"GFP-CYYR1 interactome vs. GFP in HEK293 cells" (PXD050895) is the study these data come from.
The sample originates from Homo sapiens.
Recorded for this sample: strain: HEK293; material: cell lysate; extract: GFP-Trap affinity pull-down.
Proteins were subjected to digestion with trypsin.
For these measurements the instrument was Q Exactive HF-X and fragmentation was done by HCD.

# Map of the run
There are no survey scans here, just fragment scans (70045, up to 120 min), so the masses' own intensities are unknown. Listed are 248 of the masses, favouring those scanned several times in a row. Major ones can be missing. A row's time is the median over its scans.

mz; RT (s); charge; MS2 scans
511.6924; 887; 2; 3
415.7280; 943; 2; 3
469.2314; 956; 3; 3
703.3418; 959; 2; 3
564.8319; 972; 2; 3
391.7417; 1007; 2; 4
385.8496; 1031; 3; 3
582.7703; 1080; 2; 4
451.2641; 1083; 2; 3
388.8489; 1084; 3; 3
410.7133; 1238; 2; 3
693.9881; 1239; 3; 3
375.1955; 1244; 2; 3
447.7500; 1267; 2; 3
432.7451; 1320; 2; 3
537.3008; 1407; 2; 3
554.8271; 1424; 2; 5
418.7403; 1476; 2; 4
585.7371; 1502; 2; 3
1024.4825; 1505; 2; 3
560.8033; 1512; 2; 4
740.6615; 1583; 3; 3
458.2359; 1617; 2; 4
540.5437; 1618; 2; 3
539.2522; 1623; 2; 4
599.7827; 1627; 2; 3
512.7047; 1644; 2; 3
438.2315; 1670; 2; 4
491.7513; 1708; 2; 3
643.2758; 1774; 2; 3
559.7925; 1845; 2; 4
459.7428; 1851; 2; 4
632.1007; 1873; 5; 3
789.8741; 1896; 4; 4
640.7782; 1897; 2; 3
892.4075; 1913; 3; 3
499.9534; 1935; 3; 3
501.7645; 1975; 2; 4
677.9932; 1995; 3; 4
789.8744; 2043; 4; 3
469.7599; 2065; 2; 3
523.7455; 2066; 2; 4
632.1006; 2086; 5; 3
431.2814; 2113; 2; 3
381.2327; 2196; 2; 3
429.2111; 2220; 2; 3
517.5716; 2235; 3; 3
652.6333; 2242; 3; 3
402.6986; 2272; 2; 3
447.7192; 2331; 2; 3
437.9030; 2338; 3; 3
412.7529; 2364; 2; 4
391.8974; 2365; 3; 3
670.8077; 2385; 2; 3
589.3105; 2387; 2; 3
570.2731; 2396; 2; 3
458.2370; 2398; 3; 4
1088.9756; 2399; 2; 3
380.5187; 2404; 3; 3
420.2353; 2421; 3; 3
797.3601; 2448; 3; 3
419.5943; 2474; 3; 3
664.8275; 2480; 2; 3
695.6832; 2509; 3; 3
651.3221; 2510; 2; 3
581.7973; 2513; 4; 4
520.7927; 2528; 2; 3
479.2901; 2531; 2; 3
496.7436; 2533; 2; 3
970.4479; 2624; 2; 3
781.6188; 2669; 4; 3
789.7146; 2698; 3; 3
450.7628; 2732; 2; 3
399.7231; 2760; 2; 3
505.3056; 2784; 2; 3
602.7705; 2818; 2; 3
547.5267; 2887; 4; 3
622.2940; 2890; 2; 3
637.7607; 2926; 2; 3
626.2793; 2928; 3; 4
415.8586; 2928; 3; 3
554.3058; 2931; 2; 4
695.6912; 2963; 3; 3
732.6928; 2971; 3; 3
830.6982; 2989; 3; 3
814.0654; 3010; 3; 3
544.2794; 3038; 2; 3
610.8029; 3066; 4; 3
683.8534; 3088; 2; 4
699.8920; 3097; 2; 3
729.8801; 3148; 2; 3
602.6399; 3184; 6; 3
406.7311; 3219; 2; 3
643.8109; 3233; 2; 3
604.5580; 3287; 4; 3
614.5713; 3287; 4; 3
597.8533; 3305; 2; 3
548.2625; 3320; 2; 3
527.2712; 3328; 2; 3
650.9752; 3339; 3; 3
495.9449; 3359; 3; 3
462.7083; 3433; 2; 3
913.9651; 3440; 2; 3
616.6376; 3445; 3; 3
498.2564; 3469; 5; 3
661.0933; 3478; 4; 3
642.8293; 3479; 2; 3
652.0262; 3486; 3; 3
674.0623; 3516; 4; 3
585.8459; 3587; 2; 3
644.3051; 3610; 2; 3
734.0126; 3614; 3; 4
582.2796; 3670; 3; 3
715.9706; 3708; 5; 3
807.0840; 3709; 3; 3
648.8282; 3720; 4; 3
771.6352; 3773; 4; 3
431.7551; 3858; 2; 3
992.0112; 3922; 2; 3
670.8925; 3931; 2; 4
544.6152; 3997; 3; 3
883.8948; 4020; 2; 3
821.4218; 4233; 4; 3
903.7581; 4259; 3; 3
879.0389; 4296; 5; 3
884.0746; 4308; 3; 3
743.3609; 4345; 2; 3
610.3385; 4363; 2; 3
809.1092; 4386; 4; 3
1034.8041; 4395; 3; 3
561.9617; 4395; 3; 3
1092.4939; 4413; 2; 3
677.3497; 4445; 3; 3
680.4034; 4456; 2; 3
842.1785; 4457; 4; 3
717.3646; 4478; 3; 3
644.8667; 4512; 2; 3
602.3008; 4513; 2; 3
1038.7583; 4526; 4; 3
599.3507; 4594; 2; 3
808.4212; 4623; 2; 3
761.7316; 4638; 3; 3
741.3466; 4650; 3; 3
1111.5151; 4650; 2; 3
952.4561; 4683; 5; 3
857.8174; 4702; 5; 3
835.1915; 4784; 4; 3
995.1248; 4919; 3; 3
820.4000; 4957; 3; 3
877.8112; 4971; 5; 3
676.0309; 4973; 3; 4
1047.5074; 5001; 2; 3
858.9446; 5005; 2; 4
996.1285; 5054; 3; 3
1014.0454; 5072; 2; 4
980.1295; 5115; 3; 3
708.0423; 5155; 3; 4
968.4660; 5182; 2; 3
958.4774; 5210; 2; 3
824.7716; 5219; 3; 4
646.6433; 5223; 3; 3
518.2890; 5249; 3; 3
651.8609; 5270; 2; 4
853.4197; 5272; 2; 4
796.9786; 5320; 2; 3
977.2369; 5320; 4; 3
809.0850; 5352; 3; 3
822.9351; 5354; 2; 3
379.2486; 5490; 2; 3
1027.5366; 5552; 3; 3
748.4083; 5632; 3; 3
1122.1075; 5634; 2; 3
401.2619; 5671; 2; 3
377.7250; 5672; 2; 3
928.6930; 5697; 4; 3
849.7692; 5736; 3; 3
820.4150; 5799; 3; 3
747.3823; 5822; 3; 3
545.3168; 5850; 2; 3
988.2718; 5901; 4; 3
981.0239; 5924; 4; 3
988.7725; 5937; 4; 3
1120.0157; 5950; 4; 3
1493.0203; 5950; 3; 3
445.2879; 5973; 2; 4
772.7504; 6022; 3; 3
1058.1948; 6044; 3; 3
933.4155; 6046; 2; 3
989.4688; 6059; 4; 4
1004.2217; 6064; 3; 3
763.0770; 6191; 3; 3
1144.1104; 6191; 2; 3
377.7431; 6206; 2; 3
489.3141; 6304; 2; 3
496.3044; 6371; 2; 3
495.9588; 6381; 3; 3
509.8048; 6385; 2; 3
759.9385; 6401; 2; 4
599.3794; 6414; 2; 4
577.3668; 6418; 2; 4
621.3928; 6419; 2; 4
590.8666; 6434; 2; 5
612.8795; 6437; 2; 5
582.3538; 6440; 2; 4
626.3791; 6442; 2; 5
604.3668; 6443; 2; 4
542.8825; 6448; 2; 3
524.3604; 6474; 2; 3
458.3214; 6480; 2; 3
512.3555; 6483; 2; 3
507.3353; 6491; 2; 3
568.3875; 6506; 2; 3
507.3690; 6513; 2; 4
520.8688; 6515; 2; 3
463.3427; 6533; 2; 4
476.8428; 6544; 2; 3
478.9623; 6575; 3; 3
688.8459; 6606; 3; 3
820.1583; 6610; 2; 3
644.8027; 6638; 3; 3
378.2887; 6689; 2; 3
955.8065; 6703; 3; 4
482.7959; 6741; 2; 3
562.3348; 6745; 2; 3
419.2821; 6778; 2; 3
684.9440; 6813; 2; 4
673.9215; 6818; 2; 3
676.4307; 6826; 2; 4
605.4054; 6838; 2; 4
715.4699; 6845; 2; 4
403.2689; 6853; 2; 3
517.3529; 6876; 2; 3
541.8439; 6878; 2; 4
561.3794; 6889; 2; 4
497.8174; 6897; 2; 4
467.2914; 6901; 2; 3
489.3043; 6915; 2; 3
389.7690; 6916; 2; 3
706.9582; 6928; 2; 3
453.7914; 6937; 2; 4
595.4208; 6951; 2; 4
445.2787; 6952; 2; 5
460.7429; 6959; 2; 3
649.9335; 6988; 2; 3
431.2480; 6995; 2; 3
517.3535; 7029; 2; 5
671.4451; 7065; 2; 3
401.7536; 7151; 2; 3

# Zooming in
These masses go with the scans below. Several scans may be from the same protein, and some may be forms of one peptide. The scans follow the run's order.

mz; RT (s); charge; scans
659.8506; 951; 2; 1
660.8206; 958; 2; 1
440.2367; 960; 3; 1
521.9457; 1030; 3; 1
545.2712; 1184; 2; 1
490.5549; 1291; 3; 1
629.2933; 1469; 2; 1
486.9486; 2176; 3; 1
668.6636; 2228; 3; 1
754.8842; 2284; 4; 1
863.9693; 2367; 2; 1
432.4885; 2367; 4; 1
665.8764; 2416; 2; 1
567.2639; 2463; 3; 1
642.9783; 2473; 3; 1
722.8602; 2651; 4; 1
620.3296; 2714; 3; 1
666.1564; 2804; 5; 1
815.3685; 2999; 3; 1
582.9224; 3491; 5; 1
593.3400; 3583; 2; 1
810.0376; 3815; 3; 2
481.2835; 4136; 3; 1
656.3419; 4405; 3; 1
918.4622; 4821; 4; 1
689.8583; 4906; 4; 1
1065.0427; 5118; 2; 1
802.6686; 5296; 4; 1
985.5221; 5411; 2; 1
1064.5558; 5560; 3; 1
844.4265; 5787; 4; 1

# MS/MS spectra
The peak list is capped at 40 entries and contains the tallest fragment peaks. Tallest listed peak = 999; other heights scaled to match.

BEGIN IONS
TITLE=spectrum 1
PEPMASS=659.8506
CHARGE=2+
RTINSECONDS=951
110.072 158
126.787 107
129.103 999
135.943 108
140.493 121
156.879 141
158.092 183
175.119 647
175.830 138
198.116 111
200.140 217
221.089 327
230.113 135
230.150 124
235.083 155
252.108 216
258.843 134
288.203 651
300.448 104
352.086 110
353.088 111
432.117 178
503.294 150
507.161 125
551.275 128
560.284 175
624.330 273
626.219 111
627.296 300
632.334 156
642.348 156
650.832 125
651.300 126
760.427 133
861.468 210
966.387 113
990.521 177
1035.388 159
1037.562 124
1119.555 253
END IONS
Peak annotations: [(158.092, "y_1-NH3"), (175.119, "y_1"), (200.140, "b_2"), (230.150, "int. TK"), (288.203, "y_2"), (503.294, "y_5"), (551.275, "y_10-H2O^2+"), (560.284, "y_10^2+"), (624.330, "y_11^2+"), (632.334, "y_6"), (760.427, "y_7"), (861.468, "y_8"), (990.521, "y_9"), (1119.555, "y_10")]
Best candidate: AKEETKEAGSLR (prob. 0.99)
From: Lysine-specific demethylase 3B (KDM3B, Q7LBC6)

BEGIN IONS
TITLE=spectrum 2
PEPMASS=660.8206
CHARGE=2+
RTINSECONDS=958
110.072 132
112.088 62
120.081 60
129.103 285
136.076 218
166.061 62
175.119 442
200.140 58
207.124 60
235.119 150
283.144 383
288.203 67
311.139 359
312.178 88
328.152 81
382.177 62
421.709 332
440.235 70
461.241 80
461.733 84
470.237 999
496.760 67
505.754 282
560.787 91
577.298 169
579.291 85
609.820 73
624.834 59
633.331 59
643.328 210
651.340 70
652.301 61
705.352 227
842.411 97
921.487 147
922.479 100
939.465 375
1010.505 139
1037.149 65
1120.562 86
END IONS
Peak annotations: no ion series assigned
Best candidate: no reliable match

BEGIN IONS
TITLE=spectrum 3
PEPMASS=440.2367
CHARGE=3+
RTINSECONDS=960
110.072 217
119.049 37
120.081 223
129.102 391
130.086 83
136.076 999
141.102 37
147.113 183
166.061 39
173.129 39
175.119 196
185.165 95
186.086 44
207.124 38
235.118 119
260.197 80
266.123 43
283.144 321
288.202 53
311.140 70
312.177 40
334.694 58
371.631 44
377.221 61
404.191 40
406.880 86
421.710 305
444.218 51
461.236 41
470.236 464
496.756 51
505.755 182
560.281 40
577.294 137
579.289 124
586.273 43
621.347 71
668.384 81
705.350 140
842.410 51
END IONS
Same neutral mass as scan 1, at another charge and at about the same time. Shared peaks include that scan's y_1, y_2 and y_10^2+.
Peak annotations: [(175.119, "y_1"), (288.202, "y_2"), (444.218, "b_8^2+"), (560.281, "y_10^2+")]
Best candidate: AKEETKEAGSLR (prob. 0.90)
From: Lysine-specific demethylase 3B (KDM3B, Q7LBC6)

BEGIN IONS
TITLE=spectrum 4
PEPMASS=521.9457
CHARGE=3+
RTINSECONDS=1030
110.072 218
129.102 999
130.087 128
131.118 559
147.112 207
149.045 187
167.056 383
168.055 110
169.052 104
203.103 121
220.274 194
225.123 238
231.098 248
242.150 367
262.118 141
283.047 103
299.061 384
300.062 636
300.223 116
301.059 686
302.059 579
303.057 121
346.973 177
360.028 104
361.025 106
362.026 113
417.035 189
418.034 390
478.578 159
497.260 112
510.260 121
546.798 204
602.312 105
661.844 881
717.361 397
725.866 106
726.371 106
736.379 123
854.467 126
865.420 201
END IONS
Peak annotations: [(129.102, "y_1-H2O"), (130.087, "y_1-NH3"), (147.112, "y_1"), (203.103, "y_4-NH3^2+"), (225.123, "b_2-NH3"), (242.150, "b_2"), (497.260, "y_9^2+"), (546.798, "y_10^2+"), (602.312, "y_11-H2O^2+"), (661.844, "y_12^2+"), (717.361, "y_13-NH3^2+"), (725.866, "y_13^2+"), (726.371, "y_13^2+ M+1"), (736.379, "y_7"), (865.420, "y_8")]
Best candidate: LQTEVKEGKETSSK (prob. 0.99)
From: Protein Spindly (SPDL1, Q96EA4)

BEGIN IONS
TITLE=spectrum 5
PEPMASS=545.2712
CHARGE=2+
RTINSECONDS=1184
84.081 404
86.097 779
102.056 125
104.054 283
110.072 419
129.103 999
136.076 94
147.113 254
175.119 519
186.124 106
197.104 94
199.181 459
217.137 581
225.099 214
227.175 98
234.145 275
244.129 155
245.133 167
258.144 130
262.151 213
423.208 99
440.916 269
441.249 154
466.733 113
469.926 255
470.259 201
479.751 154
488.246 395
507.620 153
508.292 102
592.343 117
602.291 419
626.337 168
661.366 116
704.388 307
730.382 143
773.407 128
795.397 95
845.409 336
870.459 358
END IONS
Peak annotations: [(84.081, "imm K-NH3"), (86.097, "imm L/I"), (102.056, "imm E"), (104.054, "imm M"), (175.119, "y_1"), (217.137, "a_2"), (245.133, "b_2"), (262.151, "y_2"), (423.208, "y_7^2+"), (479.751, "y_8^2+"), (488.246, "b_4"), (602.291, "b_5"), (730.382, "y_6"), (845.409, "y_7")]
Best candidate: MLDKNPESR (prob. 0.99)
From: Calcium/calmodulin-dependent protein kinase kinase 2 (CAMKK2, Q96RR4)

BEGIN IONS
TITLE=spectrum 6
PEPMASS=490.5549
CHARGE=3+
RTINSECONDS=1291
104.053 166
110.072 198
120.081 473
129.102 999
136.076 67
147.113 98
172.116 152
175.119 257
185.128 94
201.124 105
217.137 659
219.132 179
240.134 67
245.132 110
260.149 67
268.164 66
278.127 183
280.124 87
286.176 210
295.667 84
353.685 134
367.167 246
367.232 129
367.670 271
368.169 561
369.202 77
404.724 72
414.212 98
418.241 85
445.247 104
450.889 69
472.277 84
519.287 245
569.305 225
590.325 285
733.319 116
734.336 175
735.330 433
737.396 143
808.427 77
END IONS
Peak annotations: no ion series assigned
Best candidate: none found

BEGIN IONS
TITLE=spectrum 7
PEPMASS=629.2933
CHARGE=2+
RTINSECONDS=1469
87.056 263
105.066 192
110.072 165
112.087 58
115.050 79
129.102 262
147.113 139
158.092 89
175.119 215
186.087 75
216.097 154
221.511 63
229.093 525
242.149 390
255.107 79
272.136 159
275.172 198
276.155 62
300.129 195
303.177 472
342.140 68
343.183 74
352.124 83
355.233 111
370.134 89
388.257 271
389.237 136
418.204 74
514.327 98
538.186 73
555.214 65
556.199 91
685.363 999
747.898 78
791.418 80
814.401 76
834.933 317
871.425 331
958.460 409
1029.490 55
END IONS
Peak annotations: [(87.056, "a_2"), (112.087, "imm R-NH3"), (115.050, "b_2"), (158.092, "y_1-NH3"), (175.119, "y_1"), (186.087, "int. NA"), (216.097, "int. ASG"), (229.093, "b_3"), (272.136, "a_4"), (300.129, "b_4"), (303.177, "y_2"), (343.183, "y_6^2+"), (370.134, "b_5-NH3"), (418.204, "y_3"), (555.214, "b_7-H2O"), (556.199, "b_7-NH3"), (685.363, "y_6"), (814.401, "y_7"), (871.425, "y_8"), (958.460, "y_9"), (1029.490, "y_10")]
Best candidate: GGNASGEPGLDQR (prob. 0.99)
From: Lysine-specific demethylase 3B (KDM3B, Q7LBC6)

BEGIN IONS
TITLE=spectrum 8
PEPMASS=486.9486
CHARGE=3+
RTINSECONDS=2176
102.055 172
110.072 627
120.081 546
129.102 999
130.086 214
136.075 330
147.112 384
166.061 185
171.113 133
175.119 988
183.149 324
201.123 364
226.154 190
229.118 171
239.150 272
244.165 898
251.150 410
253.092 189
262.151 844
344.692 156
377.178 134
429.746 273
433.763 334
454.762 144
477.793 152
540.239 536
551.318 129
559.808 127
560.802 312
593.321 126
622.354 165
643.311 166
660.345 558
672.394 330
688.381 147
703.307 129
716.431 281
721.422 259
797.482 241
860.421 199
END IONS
Peak annotations: [(102.055, "imm E"), (110.072, "imm H"), (129.102, "y_1-H2O"), (130.086, "y_1-NH3"), (147.112, "y_1"), (226.154, "b_2"), (244.165, "y_2"), (344.692, "b_6^2+"), (454.762, "y_8^2+"), (551.318, "b_5"), (560.802, "y_10^2+"), (672.394, "y_6"), (688.381, "b_6")]
Best candidate: KPLPDHVSIVEPK (prob. 0.99)
From: Small ribosomal subunit protein uS3 (RPS3, P23396)

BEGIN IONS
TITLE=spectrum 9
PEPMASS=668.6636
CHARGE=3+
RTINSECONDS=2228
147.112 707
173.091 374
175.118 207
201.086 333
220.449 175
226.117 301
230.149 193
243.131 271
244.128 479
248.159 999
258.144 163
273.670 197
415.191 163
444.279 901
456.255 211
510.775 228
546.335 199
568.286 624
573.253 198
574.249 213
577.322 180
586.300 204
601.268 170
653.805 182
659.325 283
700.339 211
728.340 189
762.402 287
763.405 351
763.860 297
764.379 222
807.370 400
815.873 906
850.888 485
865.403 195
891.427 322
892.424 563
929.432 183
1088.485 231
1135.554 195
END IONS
Peak annotations: [(147.112, "y_1"), (243.131, "b_4^2+"), (258.144, "y_2-NH3"), (456.255, "b_8^2+"), (586.300, "b_10^2+"), (728.340, "y_6-H2O"), (807.370, "b_14-NH3^2+"), (815.873, "b_14^2+"), (865.403, "b_15^2+"), (929.432, "b_16^2+")]
Best candidate: RRGDALIEMESEQDVQK (prob. 0.90)
From: G-rich sequence factor 1 (GRSF1, Q12849)

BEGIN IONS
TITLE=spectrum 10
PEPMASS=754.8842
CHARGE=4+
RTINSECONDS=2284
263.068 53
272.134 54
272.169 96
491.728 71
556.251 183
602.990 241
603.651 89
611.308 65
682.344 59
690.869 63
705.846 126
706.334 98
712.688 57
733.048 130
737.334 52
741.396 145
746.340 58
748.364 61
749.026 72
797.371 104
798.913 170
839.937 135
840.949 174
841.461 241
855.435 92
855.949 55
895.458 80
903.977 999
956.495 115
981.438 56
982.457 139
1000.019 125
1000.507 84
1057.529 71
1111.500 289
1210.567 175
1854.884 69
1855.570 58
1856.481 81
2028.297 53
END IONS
Peak annotations: [(272.134, "b_2"), (272.169, "y_5-NH3^2+"), (491.728, "b_9^2+"), (556.251, "b_10^2+"), (602.990, "y_17^3+"), (611.308, "b_5"), (682.344, "b_6"), (690.869, "y_13^2+"), (741.396, "y_14^2+"), (797.371, "b_7"), (798.913, "y_15^2+"), (855.435, "y_16^2+"), (895.458, "y_17-NH3^2+"), (903.977, "y_17^2+"), (982.457, "b_9"), (1111.500, "b_10"), (1210.567, "b_11")]
Best candidate: DRPLEADGQEVPLDTSGSQARPHLSGRK (prob. 0.90)
From: Calcium/calmodulin-dependent protein kinase kinase 2 (CAMKK2, Q96RR4)

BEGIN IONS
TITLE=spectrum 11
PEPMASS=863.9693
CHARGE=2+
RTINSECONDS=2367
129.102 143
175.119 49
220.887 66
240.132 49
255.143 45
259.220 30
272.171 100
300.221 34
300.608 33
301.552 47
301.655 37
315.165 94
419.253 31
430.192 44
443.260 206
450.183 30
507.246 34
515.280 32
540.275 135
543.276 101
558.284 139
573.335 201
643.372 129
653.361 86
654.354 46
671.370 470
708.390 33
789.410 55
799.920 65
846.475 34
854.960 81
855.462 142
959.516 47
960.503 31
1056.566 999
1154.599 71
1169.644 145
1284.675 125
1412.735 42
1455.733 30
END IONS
Peak annotations: [(175.119, "y_1"), (255.143, "y_2-NH3"), (272.171, "y_2"), (315.165, "b_3"), (430.192, "int. GEKD"), (443.260, "b_4"), (540.275, "b_5-H2O"), (558.284, "b_5"), (573.335, "y_5"), (643.372, "a_6"), (653.361, "b_6-H2O"), (671.370, "b_6"), (789.410, "y_7"), (799.920, "y_15^2+"), (854.960, "prec-H2O^2+"), (855.462, "prec-NH3^2+"), (959.516, "y_9"), (1056.566, "y_10"), (1154.599, "b_11"), (1169.644, "y_11"), (1284.675, "y_12")]
Best candidate: KGEKDIPGLTDTTVPR (prob. 0.99)
From: Small ribosomal subunit protein eS6 (RPS6, P62753)

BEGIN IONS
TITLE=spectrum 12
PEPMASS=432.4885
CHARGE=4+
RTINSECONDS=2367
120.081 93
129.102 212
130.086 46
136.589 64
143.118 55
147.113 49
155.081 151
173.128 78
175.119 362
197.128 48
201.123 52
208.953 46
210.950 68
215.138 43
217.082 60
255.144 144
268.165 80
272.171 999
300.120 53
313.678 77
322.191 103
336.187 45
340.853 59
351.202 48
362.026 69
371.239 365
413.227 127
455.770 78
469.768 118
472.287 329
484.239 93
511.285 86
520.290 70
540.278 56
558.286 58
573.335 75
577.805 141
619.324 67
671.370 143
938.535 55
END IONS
Same neutral mass as scan 11, in a different charge state and at about the same time. Recurring here: scan 11's b_5, b_6, y_1, y_2 and y_5.
Peak annotations: [(136.589, "y_2^2+"), (155.081, "int. PG"), (173.128, "int. TV-CO"), (175.119, "y_1"), (197.128, "int. VP"), (201.123, "int. TV"), (215.138, "int. LT"), (217.082, "int. TD"), (255.144, "y_2-NH3"), (268.165, "int. IPG"), (272.171, "y_2"), (336.187, "b_6^2+"), (371.239, "y_3"), (413.227, "b_8^2+"), (469.768, "b_9^2+"), (472.287, "y_4"), (484.239, "int. PGLTD"), (511.285, "b_10-H2O^2+"), (520.290, "b_10^2+"), (540.278, "b_5-H2O"), (558.286, "b_5"), (573.335, "y_5"), (577.805, "b_11^2+"), (619.324, "b_12-H2O^2+"), (671.370, "b_6"), (938.535, "b_9")]
Best candidate: KGEKDIPGLTDTTVPR (prob. 0.99)
From: Small ribosomal subunit protein eS6 (RPS6, P62753)

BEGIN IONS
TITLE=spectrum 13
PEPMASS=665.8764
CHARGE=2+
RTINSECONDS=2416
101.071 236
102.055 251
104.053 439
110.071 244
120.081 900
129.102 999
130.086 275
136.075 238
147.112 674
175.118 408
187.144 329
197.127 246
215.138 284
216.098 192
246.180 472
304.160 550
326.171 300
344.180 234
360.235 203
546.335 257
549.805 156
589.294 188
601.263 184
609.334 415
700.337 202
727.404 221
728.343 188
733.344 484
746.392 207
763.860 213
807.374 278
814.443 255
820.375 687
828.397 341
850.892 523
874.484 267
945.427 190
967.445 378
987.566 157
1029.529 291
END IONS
Peak annotations: [(102.055, "imm E"), (129.102, "y_1-H2O"), (130.086, "y_1-NH3"), (147.112, "y_1"), (187.144, "a_2"), (197.127, "b_2-H2O"), (215.138, "b_2"), (246.180, "y_2"), (326.171, "b_3-H2O"), (344.180, "b_3"), (549.805, "y_9-H2O^2+"), (609.334, "y_10^2+"), (746.392, "y_6"), (874.484, "y_7"), (987.566, "y_8")]
Best candidate: ITELKEEIEVK (prob. 0.99)
From: Prefoldin subunit 4 (PFDN4, Q9NQP4)

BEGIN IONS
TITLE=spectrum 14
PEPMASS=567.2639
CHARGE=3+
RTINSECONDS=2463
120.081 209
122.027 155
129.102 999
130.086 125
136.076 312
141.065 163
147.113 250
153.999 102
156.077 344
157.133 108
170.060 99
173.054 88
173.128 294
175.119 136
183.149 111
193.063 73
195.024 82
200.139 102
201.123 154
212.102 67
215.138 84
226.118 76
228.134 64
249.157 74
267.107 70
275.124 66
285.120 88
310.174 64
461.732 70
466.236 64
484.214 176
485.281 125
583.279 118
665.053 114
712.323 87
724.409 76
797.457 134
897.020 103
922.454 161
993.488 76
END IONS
Peak annotations: [(156.077, "y_1"), (195.024, "a_1"), (267.107, "y_2-H2O"), (285.120, "y_2"), (461.732, "y_8^2+"), (484.214, "y_4"), (583.279, "y_5"), (712.323, "y_6"), (922.454, "y_8"), (993.488, "y_9")]
Best candidate: C[+119.0041]AADVKAPLEVAQEH (prob. 0.80)
From: Pyridoxal phosphate homeostasis protein (PLPBP, O94903), if the peptide is right

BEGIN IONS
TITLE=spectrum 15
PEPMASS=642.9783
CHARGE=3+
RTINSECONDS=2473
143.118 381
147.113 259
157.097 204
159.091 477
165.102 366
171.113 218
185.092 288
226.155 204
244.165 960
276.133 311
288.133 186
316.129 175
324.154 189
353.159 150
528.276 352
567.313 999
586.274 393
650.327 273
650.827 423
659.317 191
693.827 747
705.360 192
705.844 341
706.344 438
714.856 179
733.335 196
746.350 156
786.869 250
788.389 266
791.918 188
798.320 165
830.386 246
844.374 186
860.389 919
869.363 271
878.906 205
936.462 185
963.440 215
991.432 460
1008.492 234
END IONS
Peak annotations: [(143.118, "a_2"), (147.113, "y_1"), (159.091, "imm W"), (171.113, "b_2"), (586.274, "y_17^3+"), (693.827, "y_14^2+"), (786.869, "y_15^2+"), (830.386, "y_16^2+"), (878.906, "y_17^2+"), (936.462, "y_10")]
Best candidate: VAPSWPESHSSADSASLAK (prob. 0.90)
From: Lysine-specific demethylase 3B (KDM3B, Q7LBC6)
Probably mixed in: RLEEMSNMFQSSGVQHHPPEPK/4 at m/z 642.05, with y_2 244.165, b_4 528.276, y_5 567.313, b_5 659.317, b_6 746.350, b_7 860.389, b_8 991.432

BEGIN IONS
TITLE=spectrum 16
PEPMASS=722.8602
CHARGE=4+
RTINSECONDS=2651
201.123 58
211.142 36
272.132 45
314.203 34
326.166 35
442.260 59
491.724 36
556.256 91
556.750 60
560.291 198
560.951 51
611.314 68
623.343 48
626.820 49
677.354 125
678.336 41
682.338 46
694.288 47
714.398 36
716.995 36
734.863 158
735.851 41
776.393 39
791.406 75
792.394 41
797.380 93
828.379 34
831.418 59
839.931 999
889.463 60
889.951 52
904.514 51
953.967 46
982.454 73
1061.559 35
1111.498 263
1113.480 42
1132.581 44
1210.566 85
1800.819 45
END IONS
Against scan 10, the neutral mass is about 128.10 Da lighter. The peaks in common include scan 10's b_5, b_6, b_7, b_9, b_9^2+, b_10, b_10^2+ and b_11. Shifted by that mass, divided by the ion's charge: scan 10's y_13^2+ to 626.820 (y_12^2+ here), y_14^2+ to 677.354 (y_13^2+ here), y_15^2+ to 734.863 (y_14^2+ here), y_17^2+ to 839.931 (y_16^2+ here), y_17^3+ to 560.291 (y_16^3+ here).
Peak annotations: [(201.123, "int. LS"), (211.142, "int. PL"), (272.132, "b_2"), (491.724, "b_9^2+"), (556.256, "b_10^2+"), (560.291, "y_16^3+"), (611.314, "b_5"), (626.820, "y_12^2+"), (677.354, "y_13^2+"), (682.338, "b_6"), (734.863, "y_14^2+"), (791.406, "y_15^2+"), (797.380, "b_7"), (831.418, "y_16-NH3^2+"), (839.931, "y_16^2+"), (889.463, "y_17^2+"), (982.454, "b_9"), (1111.498, "b_10"), (1210.566, "b_11")]
Best candidate: DRPLEADGQEVPLDTSGSQARPHLSGR (prob. 0.90)
From: Calcium/calmodulin-dependent protein kinase kinase 2 (CAMKK2, Q96RR4)

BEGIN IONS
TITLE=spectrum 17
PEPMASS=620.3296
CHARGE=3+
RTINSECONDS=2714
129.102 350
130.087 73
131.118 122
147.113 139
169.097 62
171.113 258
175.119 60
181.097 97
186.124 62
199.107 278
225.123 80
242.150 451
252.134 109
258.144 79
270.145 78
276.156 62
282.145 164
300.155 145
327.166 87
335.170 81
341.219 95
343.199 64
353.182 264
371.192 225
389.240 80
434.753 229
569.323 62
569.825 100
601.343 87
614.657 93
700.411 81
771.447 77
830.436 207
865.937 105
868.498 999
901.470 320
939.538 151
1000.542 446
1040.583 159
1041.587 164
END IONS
Peak annotations: [(129.102, "y_1-H2O"), (130.087, "y_1-NH3"), (147.113, "y_1"), (199.107, "b_2-NH3"), (258.144, "y_2-H2O"), (276.156, "y_2"), (327.166, "b_3-H2O"), (389.240, "y_3"), (614.657, "prec-NH3^3+"), (865.937, "y_16^2+"), (1040.583, "y_9-NH3"), (1041.587, "y_9-NH3 M+1")]
Best candidate: KSEDDGIGKENLAILEK (prob. 0.90)
From: Ubiquitin-conjugating enzyme E2 Q1 (UBE2Q1, Q7Z7E8)
Probably mixed in: TPTAPAVNLAGAR/2 at m/z 619.85, with y_1 175.119, b_3 300.155, b_4 371.192, y_6 601.343, y_7 700.411, y_8 771.447, y_9 868.498, y_10 939.538

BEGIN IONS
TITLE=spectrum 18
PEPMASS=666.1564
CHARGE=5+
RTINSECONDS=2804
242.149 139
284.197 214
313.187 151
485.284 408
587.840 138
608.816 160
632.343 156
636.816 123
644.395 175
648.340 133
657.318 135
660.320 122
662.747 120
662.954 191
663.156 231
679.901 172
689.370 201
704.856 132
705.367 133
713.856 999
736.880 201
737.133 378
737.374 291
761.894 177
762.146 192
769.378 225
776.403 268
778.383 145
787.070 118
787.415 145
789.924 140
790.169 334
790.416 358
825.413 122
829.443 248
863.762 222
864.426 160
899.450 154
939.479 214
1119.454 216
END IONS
Peak annotations: no ion series assigned
Best candidate: unknown

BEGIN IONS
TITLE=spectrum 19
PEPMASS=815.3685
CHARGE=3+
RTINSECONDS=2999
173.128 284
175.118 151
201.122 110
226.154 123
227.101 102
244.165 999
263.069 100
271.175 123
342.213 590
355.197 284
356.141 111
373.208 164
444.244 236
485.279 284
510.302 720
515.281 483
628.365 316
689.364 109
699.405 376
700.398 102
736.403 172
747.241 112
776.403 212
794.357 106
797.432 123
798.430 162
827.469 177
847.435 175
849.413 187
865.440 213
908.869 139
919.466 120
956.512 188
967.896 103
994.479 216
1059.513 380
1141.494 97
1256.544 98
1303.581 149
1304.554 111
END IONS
Peak annotations: [(226.154, "y_2-H2O"), (227.101, "int. PE"), (244.165, "y_2"), (263.069, "int. M[+15.9949]D"), (271.175, "b_3"), (342.213, "b_4"), (355.197, "y_3-H2O"), (356.141, "int. PEE"), (373.208, "y_3"), (444.244, "y_4"), (510.302, "b_6"), (515.281, "y_5"), (628.365, "y_6"), (699.405, "y_7"), (736.403, "b_8"), (847.435, "b_9-H2O"), (865.440, "b_9"), (908.869, "b_17^2+"), (967.896, "y_17^2+"), (994.479, "b_10"), (1059.513, "y_10"), (1256.544, "b_12"), (1303.581, "y_12")]
Best candidate: KAAAPAPEEEM[+15.9949]DECEQALAAEPK (prob. 0.99)
From: Elongation factor 1-gamma (EEF1G, P26641)

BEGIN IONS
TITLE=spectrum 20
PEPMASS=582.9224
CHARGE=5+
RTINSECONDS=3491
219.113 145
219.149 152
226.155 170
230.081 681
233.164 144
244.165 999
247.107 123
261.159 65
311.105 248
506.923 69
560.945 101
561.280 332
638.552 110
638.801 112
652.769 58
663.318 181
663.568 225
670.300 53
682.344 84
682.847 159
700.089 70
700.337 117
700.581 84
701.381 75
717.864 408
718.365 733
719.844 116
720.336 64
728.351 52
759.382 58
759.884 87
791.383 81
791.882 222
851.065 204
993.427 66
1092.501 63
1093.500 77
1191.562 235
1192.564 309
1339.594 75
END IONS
Peak annotations: [(226.155, "b_2"), (701.381, "y_6")]
Best candidate: KPLPDHVSIVEPKDEILPTTPISEQK (prob. 0.60)
From: Small ribosomal subunit protein uS3 (RPS3, P23396), if the peptide is right

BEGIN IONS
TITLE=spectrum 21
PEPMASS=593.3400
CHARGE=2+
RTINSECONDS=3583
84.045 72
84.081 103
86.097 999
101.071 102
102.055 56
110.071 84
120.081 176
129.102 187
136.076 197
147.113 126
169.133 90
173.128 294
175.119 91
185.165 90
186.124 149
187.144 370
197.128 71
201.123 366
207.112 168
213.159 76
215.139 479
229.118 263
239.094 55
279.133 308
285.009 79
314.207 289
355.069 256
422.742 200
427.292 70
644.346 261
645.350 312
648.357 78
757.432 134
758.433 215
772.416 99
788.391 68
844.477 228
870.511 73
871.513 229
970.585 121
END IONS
Peak annotations: [(84.045, "imm E-H2O"), (84.081, "imm K-NH3"), (86.097, "imm L/I"), (102.055, "a_1"), (129.102, "y_1-H2O"), (147.113, "y_1"), (201.123, "a_2"), (229.118, "b_2"), (314.207, "a_3"), (422.742, "y_8^2+"), (648.357, "y_6"), (844.477, "y_8")]
Best candidate: EVLPVDITTAK (prob. 0.90)
From: Protein Spindly (SPDL1, Q96EA4)
Probably mixed in: TLVLIGAQGVGR/2 at m/z 592.36, with y_1 175.119, b_2 215.139, b_4 427.292, y_7 644.346, y_8 757.432, y_9 870.511

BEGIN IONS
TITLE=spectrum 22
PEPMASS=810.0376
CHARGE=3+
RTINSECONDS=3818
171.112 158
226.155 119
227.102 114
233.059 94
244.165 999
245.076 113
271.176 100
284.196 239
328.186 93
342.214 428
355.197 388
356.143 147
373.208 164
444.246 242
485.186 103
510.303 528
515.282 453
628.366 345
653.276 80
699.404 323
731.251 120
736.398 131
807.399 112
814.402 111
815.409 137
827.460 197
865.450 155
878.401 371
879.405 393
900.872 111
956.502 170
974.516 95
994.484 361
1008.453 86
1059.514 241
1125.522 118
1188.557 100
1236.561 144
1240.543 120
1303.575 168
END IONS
Against scan 19, this peptide measures about 15.99 Da lighter. Recurring here: that scan's y_2, y_3, y_4, y_5, y_6, y_7, y_10 and y_12. Shifted by that mass, divided by the ion's charge: that scan's b_12 to 1240.543, b_17^2+ to 900.872.
Peak annotations: [(226.155, "y_2-H2O"), (227.102, "int. PE"), (233.059, "int. EC"), (244.165, "y_2"), (245.076, "int. DE"), (271.176, "b_3"), (342.214, "b_4"), (355.197, "y_3-H2O"), (356.143, "int. PEE"), (373.208, "y_3"), (444.246, "y_4"), (485.186, "int. PEEE"), (510.303, "b_6"), (515.282, "y_5"), (628.366, "y_6"), (653.276, "int. PAPEEE"), (699.404, "y_7"), (731.251, "int. PEEEMD"), (736.398, "b_8"), (827.460, "y_8"), (900.872, "b_17^2+"), (956.502, "y_9"), (994.484, "b_10"), (1059.514, "y_10"), (1125.522, "b_11"), (1188.557, "y_11"), (1240.543, "b_12"), (1303.575, "y_12")]
Best candidate: KAAAPAPEEEMDECEQALAAEPK (prob. 0.99)
From: Elongation factor 1-gamma (EEF1G, P26641)

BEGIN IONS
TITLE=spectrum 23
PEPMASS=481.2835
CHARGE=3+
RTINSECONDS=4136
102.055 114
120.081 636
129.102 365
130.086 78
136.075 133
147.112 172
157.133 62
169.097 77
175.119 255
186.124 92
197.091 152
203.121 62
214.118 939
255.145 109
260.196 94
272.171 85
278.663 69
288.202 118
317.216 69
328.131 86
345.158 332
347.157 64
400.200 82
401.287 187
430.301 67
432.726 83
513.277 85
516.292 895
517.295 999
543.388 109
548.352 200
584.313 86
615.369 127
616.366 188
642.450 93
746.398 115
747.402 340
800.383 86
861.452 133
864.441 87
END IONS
Peak annotations: [(102.055, "imm E"), (129.102, "y_1-H2O"), (130.086, "y_1-NH3"), (147.112, "y_1"), (260.196, "y_2"), (430.301, "y_4"), (513.277, "b_5"), (543.388, "y_5"), (584.313, "b_6"), (642.450, "y_6"), (800.383, "b_8")]
Best candidate: GRGELASEVLAVLK (prob. 0.90)
From: Serine/threonine-protein kinase N3 (PKN3, Q6P5Z2)

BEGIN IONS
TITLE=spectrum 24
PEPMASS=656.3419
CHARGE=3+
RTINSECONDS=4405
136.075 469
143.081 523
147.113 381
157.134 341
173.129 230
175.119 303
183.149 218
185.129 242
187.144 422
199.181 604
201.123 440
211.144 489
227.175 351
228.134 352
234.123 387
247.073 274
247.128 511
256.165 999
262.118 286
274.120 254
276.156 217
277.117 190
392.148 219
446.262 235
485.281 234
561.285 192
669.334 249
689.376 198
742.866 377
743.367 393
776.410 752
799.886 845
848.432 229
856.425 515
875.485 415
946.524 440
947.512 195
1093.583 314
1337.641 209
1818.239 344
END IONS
Peak annotations: [(143.081, "b_2"), (147.113, "y_1"), (157.134, "int. AL-CO"), (185.129, "int. AL"), (199.181, "int. LL-CO"), (227.175, "int. LL"), (228.134, "int. LN"), (234.123, "int. NF-CO"), (256.165, "b_3"), (262.118, "int. NF"), (276.156, "y_2"), (277.117, "int. EF"), (446.262, "y_4"), (561.285, "y_5"), (669.334, "y_12^2+"), (689.376, "y_6"), (742.866, "y_13^2+"), (743.367, "y_13^2+ M+1"), (776.410, "y_7"), (799.886, "y_14^2+"), (856.425, "y_15^2+"), (875.485, "y_8"), (946.524, "y_9"), (1093.583, "y_10"), (1337.641, "y_12")]
Best candidate: AALLNFDEFAVSKDGIEK (prob. 0.99)
From: FH1/FH2 domain-containing protein 1 (FHOD1, Q9Y613)

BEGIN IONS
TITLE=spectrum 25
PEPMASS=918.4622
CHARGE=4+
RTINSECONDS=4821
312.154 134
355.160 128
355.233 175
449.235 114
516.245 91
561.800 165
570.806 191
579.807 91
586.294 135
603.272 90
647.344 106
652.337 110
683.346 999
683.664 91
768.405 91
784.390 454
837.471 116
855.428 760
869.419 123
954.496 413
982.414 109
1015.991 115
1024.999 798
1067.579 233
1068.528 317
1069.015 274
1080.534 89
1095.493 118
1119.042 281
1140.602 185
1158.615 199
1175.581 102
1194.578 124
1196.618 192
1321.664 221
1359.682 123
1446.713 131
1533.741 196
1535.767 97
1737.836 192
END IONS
Peak annotations: [(312.154, "int. PDV"), (355.160, "int. PEQ"), (355.233, "b_3"), (449.235, "y_4"), (516.245, "int. PDVGF"), (570.806, "b_10-H2O^2+"), (579.807, "b_10^2+"), (586.294, "y_5"), (603.272, "int. PDVGFS"), (652.337, "b_11-H2O^2+"), (683.346, "y_6"), (683.664, "y_19^3+"), (768.405, "b_13^2+"), (784.390, "y_7"), (837.471, "b_7"), (855.428, "y_8"), (869.419, "y_16^2+"), (954.496, "y_9"), (1015.991, "y_19-H2O^2+"), (1024.999, "y_19^2+"), (1067.579, "y_10"), (1068.528, "y_20^2+"), (1119.042, "y_21^2+"), (1140.602, "b_10-H2O"), (1158.615, "b_10"), (1175.581, "y_22^2+"), (1196.618, "y_11"), (1321.664, "b_11"), (1359.682, "y_12"), (1446.713, "y_13"), (1533.741, "y_14"), (1737.836, "y_16")]
Best candidate: IQLKPEQFSSYLTSPDVGFSSYELVATPHNTSK (prob. 0.99)
From: 7SK snRNA methylphosphate capping enzyme (MEPCE, Q7L2J0)

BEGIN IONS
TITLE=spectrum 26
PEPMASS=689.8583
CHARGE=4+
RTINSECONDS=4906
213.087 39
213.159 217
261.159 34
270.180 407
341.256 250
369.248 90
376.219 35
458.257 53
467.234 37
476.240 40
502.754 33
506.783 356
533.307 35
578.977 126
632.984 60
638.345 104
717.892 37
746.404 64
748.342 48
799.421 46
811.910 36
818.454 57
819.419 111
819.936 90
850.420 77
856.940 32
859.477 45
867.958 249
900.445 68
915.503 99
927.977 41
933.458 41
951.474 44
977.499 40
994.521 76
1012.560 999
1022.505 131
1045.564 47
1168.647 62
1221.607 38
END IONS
Peak annotations: [(376.219, "y_3"), (467.234, "b_9-H2O^2+"), (476.240, "b_9^2+"), (502.754, "b_10-H2O^2+"), (578.977, "y_16^3+"), (638.345, "b_6"), (746.404, "y_7"), (850.420, "b_8"), (859.477, "y_8"), (867.958, "y_16^2+"), (933.458, "b_9-H2O"), (951.474, "b_9"), (1022.505, "b_10"), (1045.564, "y_9")]
Best candidate: AIRPPCPDTAPPSSALHWLADLATQK (prob. 0.90)
From: Lysine-specific demethylase 3B (KDM3B, Q7LBC6)

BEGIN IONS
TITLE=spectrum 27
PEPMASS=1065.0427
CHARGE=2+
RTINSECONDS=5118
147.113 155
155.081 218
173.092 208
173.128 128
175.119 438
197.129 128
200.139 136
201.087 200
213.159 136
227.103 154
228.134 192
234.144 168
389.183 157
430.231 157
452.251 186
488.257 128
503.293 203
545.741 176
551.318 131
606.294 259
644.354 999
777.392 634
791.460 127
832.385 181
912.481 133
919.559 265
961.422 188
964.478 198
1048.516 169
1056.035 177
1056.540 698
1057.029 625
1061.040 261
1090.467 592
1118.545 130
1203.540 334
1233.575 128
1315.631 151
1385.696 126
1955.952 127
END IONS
Peak annotations: [(175.119, "y_1"), (200.139, "a_2"), (228.134, "b_2"), (503.293, "y_4"), (644.354, "y_11^2+"), (1056.035, "prec-H2O^2+"), (1056.540, "prec-NH3^2+"), (1385.696, "y_12-NH3")]
Best candidate: NLQEEIDALESRVESIQR (prob. 0.60)
From: Prefoldin subunit 4 (PFDN4, Q9NQP4), if the peptide is right

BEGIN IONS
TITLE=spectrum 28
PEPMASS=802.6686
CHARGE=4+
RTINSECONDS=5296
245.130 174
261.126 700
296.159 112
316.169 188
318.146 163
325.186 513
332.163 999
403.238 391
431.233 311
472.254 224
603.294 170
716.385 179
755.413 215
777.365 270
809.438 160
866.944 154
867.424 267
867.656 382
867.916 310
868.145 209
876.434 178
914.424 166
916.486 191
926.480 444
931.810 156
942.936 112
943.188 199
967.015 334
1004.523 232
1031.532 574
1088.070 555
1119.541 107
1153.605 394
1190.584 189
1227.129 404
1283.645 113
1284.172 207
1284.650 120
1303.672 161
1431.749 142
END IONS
Peak annotations: [(245.130, "y_3^2+"), (261.126, "b_2"), (318.146, "int. M[+15.9949]AV"), (325.186, "int. PNL"), (332.163, "b_3"), (403.238, "a_4"), (431.233, "b_4"), (472.254, "int. PNLF"), (603.294, "int. PNLFM"), (716.385, "y_12^2+"), (755.413, "b_7"), (777.365, "y_6"), (809.438, "y_14^2+"), (866.944, "y_15^2+"), (876.434, "y_7"), (916.486, "y_16^2+"), (926.480, "y_24^3+"), (967.015, "y_17^2+"), (1004.523, "y_8"), (1031.532, "y_18^2+"), (1088.070, "y_19^2+"), (1119.541, "y_9"), (1153.605, "y_20^2+"), (1190.584, "y_10"), (1227.129, "y_21^2+"), (1283.645, "y_22^2+"), (1303.672, "y_11"), (1431.749, "y_12")]
Best candidate: LM[+15.9949]AVPNLFMLETVDSVKLADKVNSSWQR (prob. 0.99)
From: Pyridoxal phosphate homeostasis protein (PLPBP, O94903)

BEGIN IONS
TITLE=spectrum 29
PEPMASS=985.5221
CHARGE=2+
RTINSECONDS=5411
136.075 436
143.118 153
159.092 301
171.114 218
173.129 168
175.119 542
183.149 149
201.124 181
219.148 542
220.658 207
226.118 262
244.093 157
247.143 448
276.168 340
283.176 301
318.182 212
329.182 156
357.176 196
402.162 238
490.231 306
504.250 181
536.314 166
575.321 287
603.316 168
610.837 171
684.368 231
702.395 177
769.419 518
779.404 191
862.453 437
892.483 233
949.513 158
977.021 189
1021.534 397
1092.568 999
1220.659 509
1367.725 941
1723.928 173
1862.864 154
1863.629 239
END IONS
Peak annotations: [(143.118, "int. VA-CO"), (171.114, "int. VA"), (175.119, "y_1"), (219.148, "a_2"), (244.093, "int. NE"), (247.143, "b_2"), (276.168, "y_2"), (318.182, "b_3"), (329.182, "int. KAE"), (357.176, "int. ELN"), (490.231, "b_5"), (536.314, "y_4"), (575.321, "a_6"), (603.316, "b_6"), (610.837, "y_10^2+"), (684.368, "y_11^2+"), (769.419, "y_13^2+"), (779.404, "y_6"), (862.453, "y_15^2+"), (892.483, "y_7"), (949.513, "b_9"), (977.021, "prec-NH3^2+"), (1021.534, "y_8"), (1092.568, "y_9"), (1220.659, "y_10"), (1367.725, "y_11"), (1723.928, "y_15")]
Best candidate: FVADGIFKAELNEFLTR (prob. 0.99)
From: Small ribosomal subunit protein uS3 (RPS3, P23396)

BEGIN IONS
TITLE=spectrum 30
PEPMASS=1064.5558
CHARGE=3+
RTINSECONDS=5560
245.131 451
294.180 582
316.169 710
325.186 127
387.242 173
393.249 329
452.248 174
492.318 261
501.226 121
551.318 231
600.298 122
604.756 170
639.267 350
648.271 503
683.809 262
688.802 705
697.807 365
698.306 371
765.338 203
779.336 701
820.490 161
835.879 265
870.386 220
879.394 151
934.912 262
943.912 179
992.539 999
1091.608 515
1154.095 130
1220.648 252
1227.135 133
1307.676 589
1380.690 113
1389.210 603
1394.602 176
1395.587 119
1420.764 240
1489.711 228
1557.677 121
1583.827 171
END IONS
Compared with scan 28, the neutral mass is about 16.00 Da lighter. Shared peaks include that scan's y_21^2+. Shifted by that mass: scan 28's b_2 to 245.131, b_3 to 316.169.
Peak annotations: [(245.131, "b_2"), (316.169, "b_3"), (325.186, "int. PNL"), (992.539, "b_18-H2O^2+"), (1227.135, "y_21^2+"), (1380.690, "y_24-NH3^2+"), (1389.210, "y_24^2+")]
Best candidate: LMAVPNLFMLETVDSVKLADKVNSSWQR (prob. 0.60)
From: Pyridoxal phosphate homeostasis protein (PLPBP, O94903), if the peptide is right

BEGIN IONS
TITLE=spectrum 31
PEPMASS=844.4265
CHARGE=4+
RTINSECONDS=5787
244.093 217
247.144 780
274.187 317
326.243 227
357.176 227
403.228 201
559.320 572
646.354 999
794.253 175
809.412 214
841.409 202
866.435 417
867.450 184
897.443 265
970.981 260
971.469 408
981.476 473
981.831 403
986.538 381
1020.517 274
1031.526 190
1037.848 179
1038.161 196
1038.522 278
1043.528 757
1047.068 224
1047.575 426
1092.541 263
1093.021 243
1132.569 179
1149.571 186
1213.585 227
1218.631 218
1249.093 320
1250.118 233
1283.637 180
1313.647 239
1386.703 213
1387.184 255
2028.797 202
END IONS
Peak annotations: [(244.093, "int. NE"), (247.144, "b_2"), (274.187, "y_2"), (357.176, "int. ELN"), (403.228, "y_3"), (559.320, "y_5"), (646.354, "y_6"), (809.412, "y_7"), (866.435, "y_8"), (897.443, "y_16^2+"), (970.981, "y_17^2+"), (981.476, "y_9"), (1043.528, "y_28^3+"), (1092.541, "y_19^2+"), (1213.585, "y_21^2+"), (1249.093, "y_22^2+"), (1283.637, "b_23^2+"), (1386.703, "y_24^2+")]
Best candidate: FVADGIFKAELNEFLTRELAEDGYSGVEVR (prob. 0.90)
From: Small ribosomal subunit protein uS3 (RPS3, P23396)

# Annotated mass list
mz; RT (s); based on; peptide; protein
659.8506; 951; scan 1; AKEETKEAGSLR; KDM3B
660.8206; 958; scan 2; no label; -
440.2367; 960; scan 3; AKEETKEAGSLR; KDM3B
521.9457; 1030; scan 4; LQTEVKEGKETSSK; SPDL1
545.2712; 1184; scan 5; MLDKNPESR; CAMKK2
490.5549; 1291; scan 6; no label; -
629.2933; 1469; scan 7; GGNASGEPGLDQR; KDM3B
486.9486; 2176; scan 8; KPLPDHVSIVEPK; RPS3
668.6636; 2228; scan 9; RRGDALIEMESEQDVQK; GRSF1
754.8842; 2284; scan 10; DRPLEADGQEVPLDTSGSQARPHLSGRK; CAMKK2
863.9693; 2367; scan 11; KGEKDIPGLTDTTVPR; RPS6
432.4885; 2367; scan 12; KGEKDIPGLTDTTVPR; RPS6
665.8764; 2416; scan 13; ITELKEEIEVK; PFDN4
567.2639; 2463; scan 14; C[+119.0041]AADVKAPLEVAQEH (uncertain); PLPBP, if the peptide is right
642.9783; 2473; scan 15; VAPSWPESHSSADSASLAK; KDM3B
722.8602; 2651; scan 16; DRPLEADGQEVPLDTSGSQARPHLSGR; CAMKK2
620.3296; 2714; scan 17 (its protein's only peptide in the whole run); KSEDDGIGKENLAILEK; UBE2Q1 (rests on one peptide)
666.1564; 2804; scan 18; no label; -
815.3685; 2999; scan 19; KAAAPAPEEEM[+15.9949]DECEQALAAEPK; EEF1G
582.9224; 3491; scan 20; KPLPDHVSIVEPKDEILPTTPISEQK (uncertain); RPS3, if the peptide is right
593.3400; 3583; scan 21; EVLPVDITTAK; SPDL1
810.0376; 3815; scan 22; KAAAPAPEEEMDECEQALAAEPK; EEF1G
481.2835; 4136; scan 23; GRGELASEVLAVLK; PKN3
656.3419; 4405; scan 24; AALLNFDEFAVSKDGIEK; FHOD1
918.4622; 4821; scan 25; IQLKPEQFSSYLTSPDVGFSSYELVATPHNTSK; MEPCE
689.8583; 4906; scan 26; AIRPPCPDTAPPSSALHWLADLATQK; KDM3B
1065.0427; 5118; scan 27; NLQEEIDALESRVESIQR (uncertain); PFDN4, if the peptide is right
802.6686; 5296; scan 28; LM[+15.9949]AVPNLFMLETVDSVKLADKVNSSWQR; PLPBP
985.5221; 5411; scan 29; FVADGIFKAELNEFLTR; RPS3
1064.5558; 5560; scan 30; LMAVPNLFMLETVDSVKLADKVNSSWQR (uncertain); PLPBP, if the peptide is right
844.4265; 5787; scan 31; FVADGIFKAELNEFLTRELAEDGYSGVEVR; RPS3

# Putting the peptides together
- Scans 1, 3, 7, 15 and 26: 4 peptides of Lysine-specific demethylase 3B (KDM3B, Q7LBC6). These scans cover residues 326-338, 670-688 and 1207-1244 of its 1761 residues.
- Scans 4 and 21: 2 peptides of Protein Spindly (SPDL1, Q96EA4). These scans cover residues 454-464 and 564-577 of its 605 residues.
- Scans 5, 10 and 16: 3 peptides of Calcium/calmodulin-dependent protein kinase kinase 2 (CAMKK2, Q96RR4). These scans cover residues 71-98 and 426-434 of its 588 residues.
- Scans 8, 29 and 31: 3 peptides of Small ribosomal subunit protein uS3 (RPS3, P23396). These scans cover residues 11-40 and 202-214 of its 243 residues. Scan 20 may belong here too.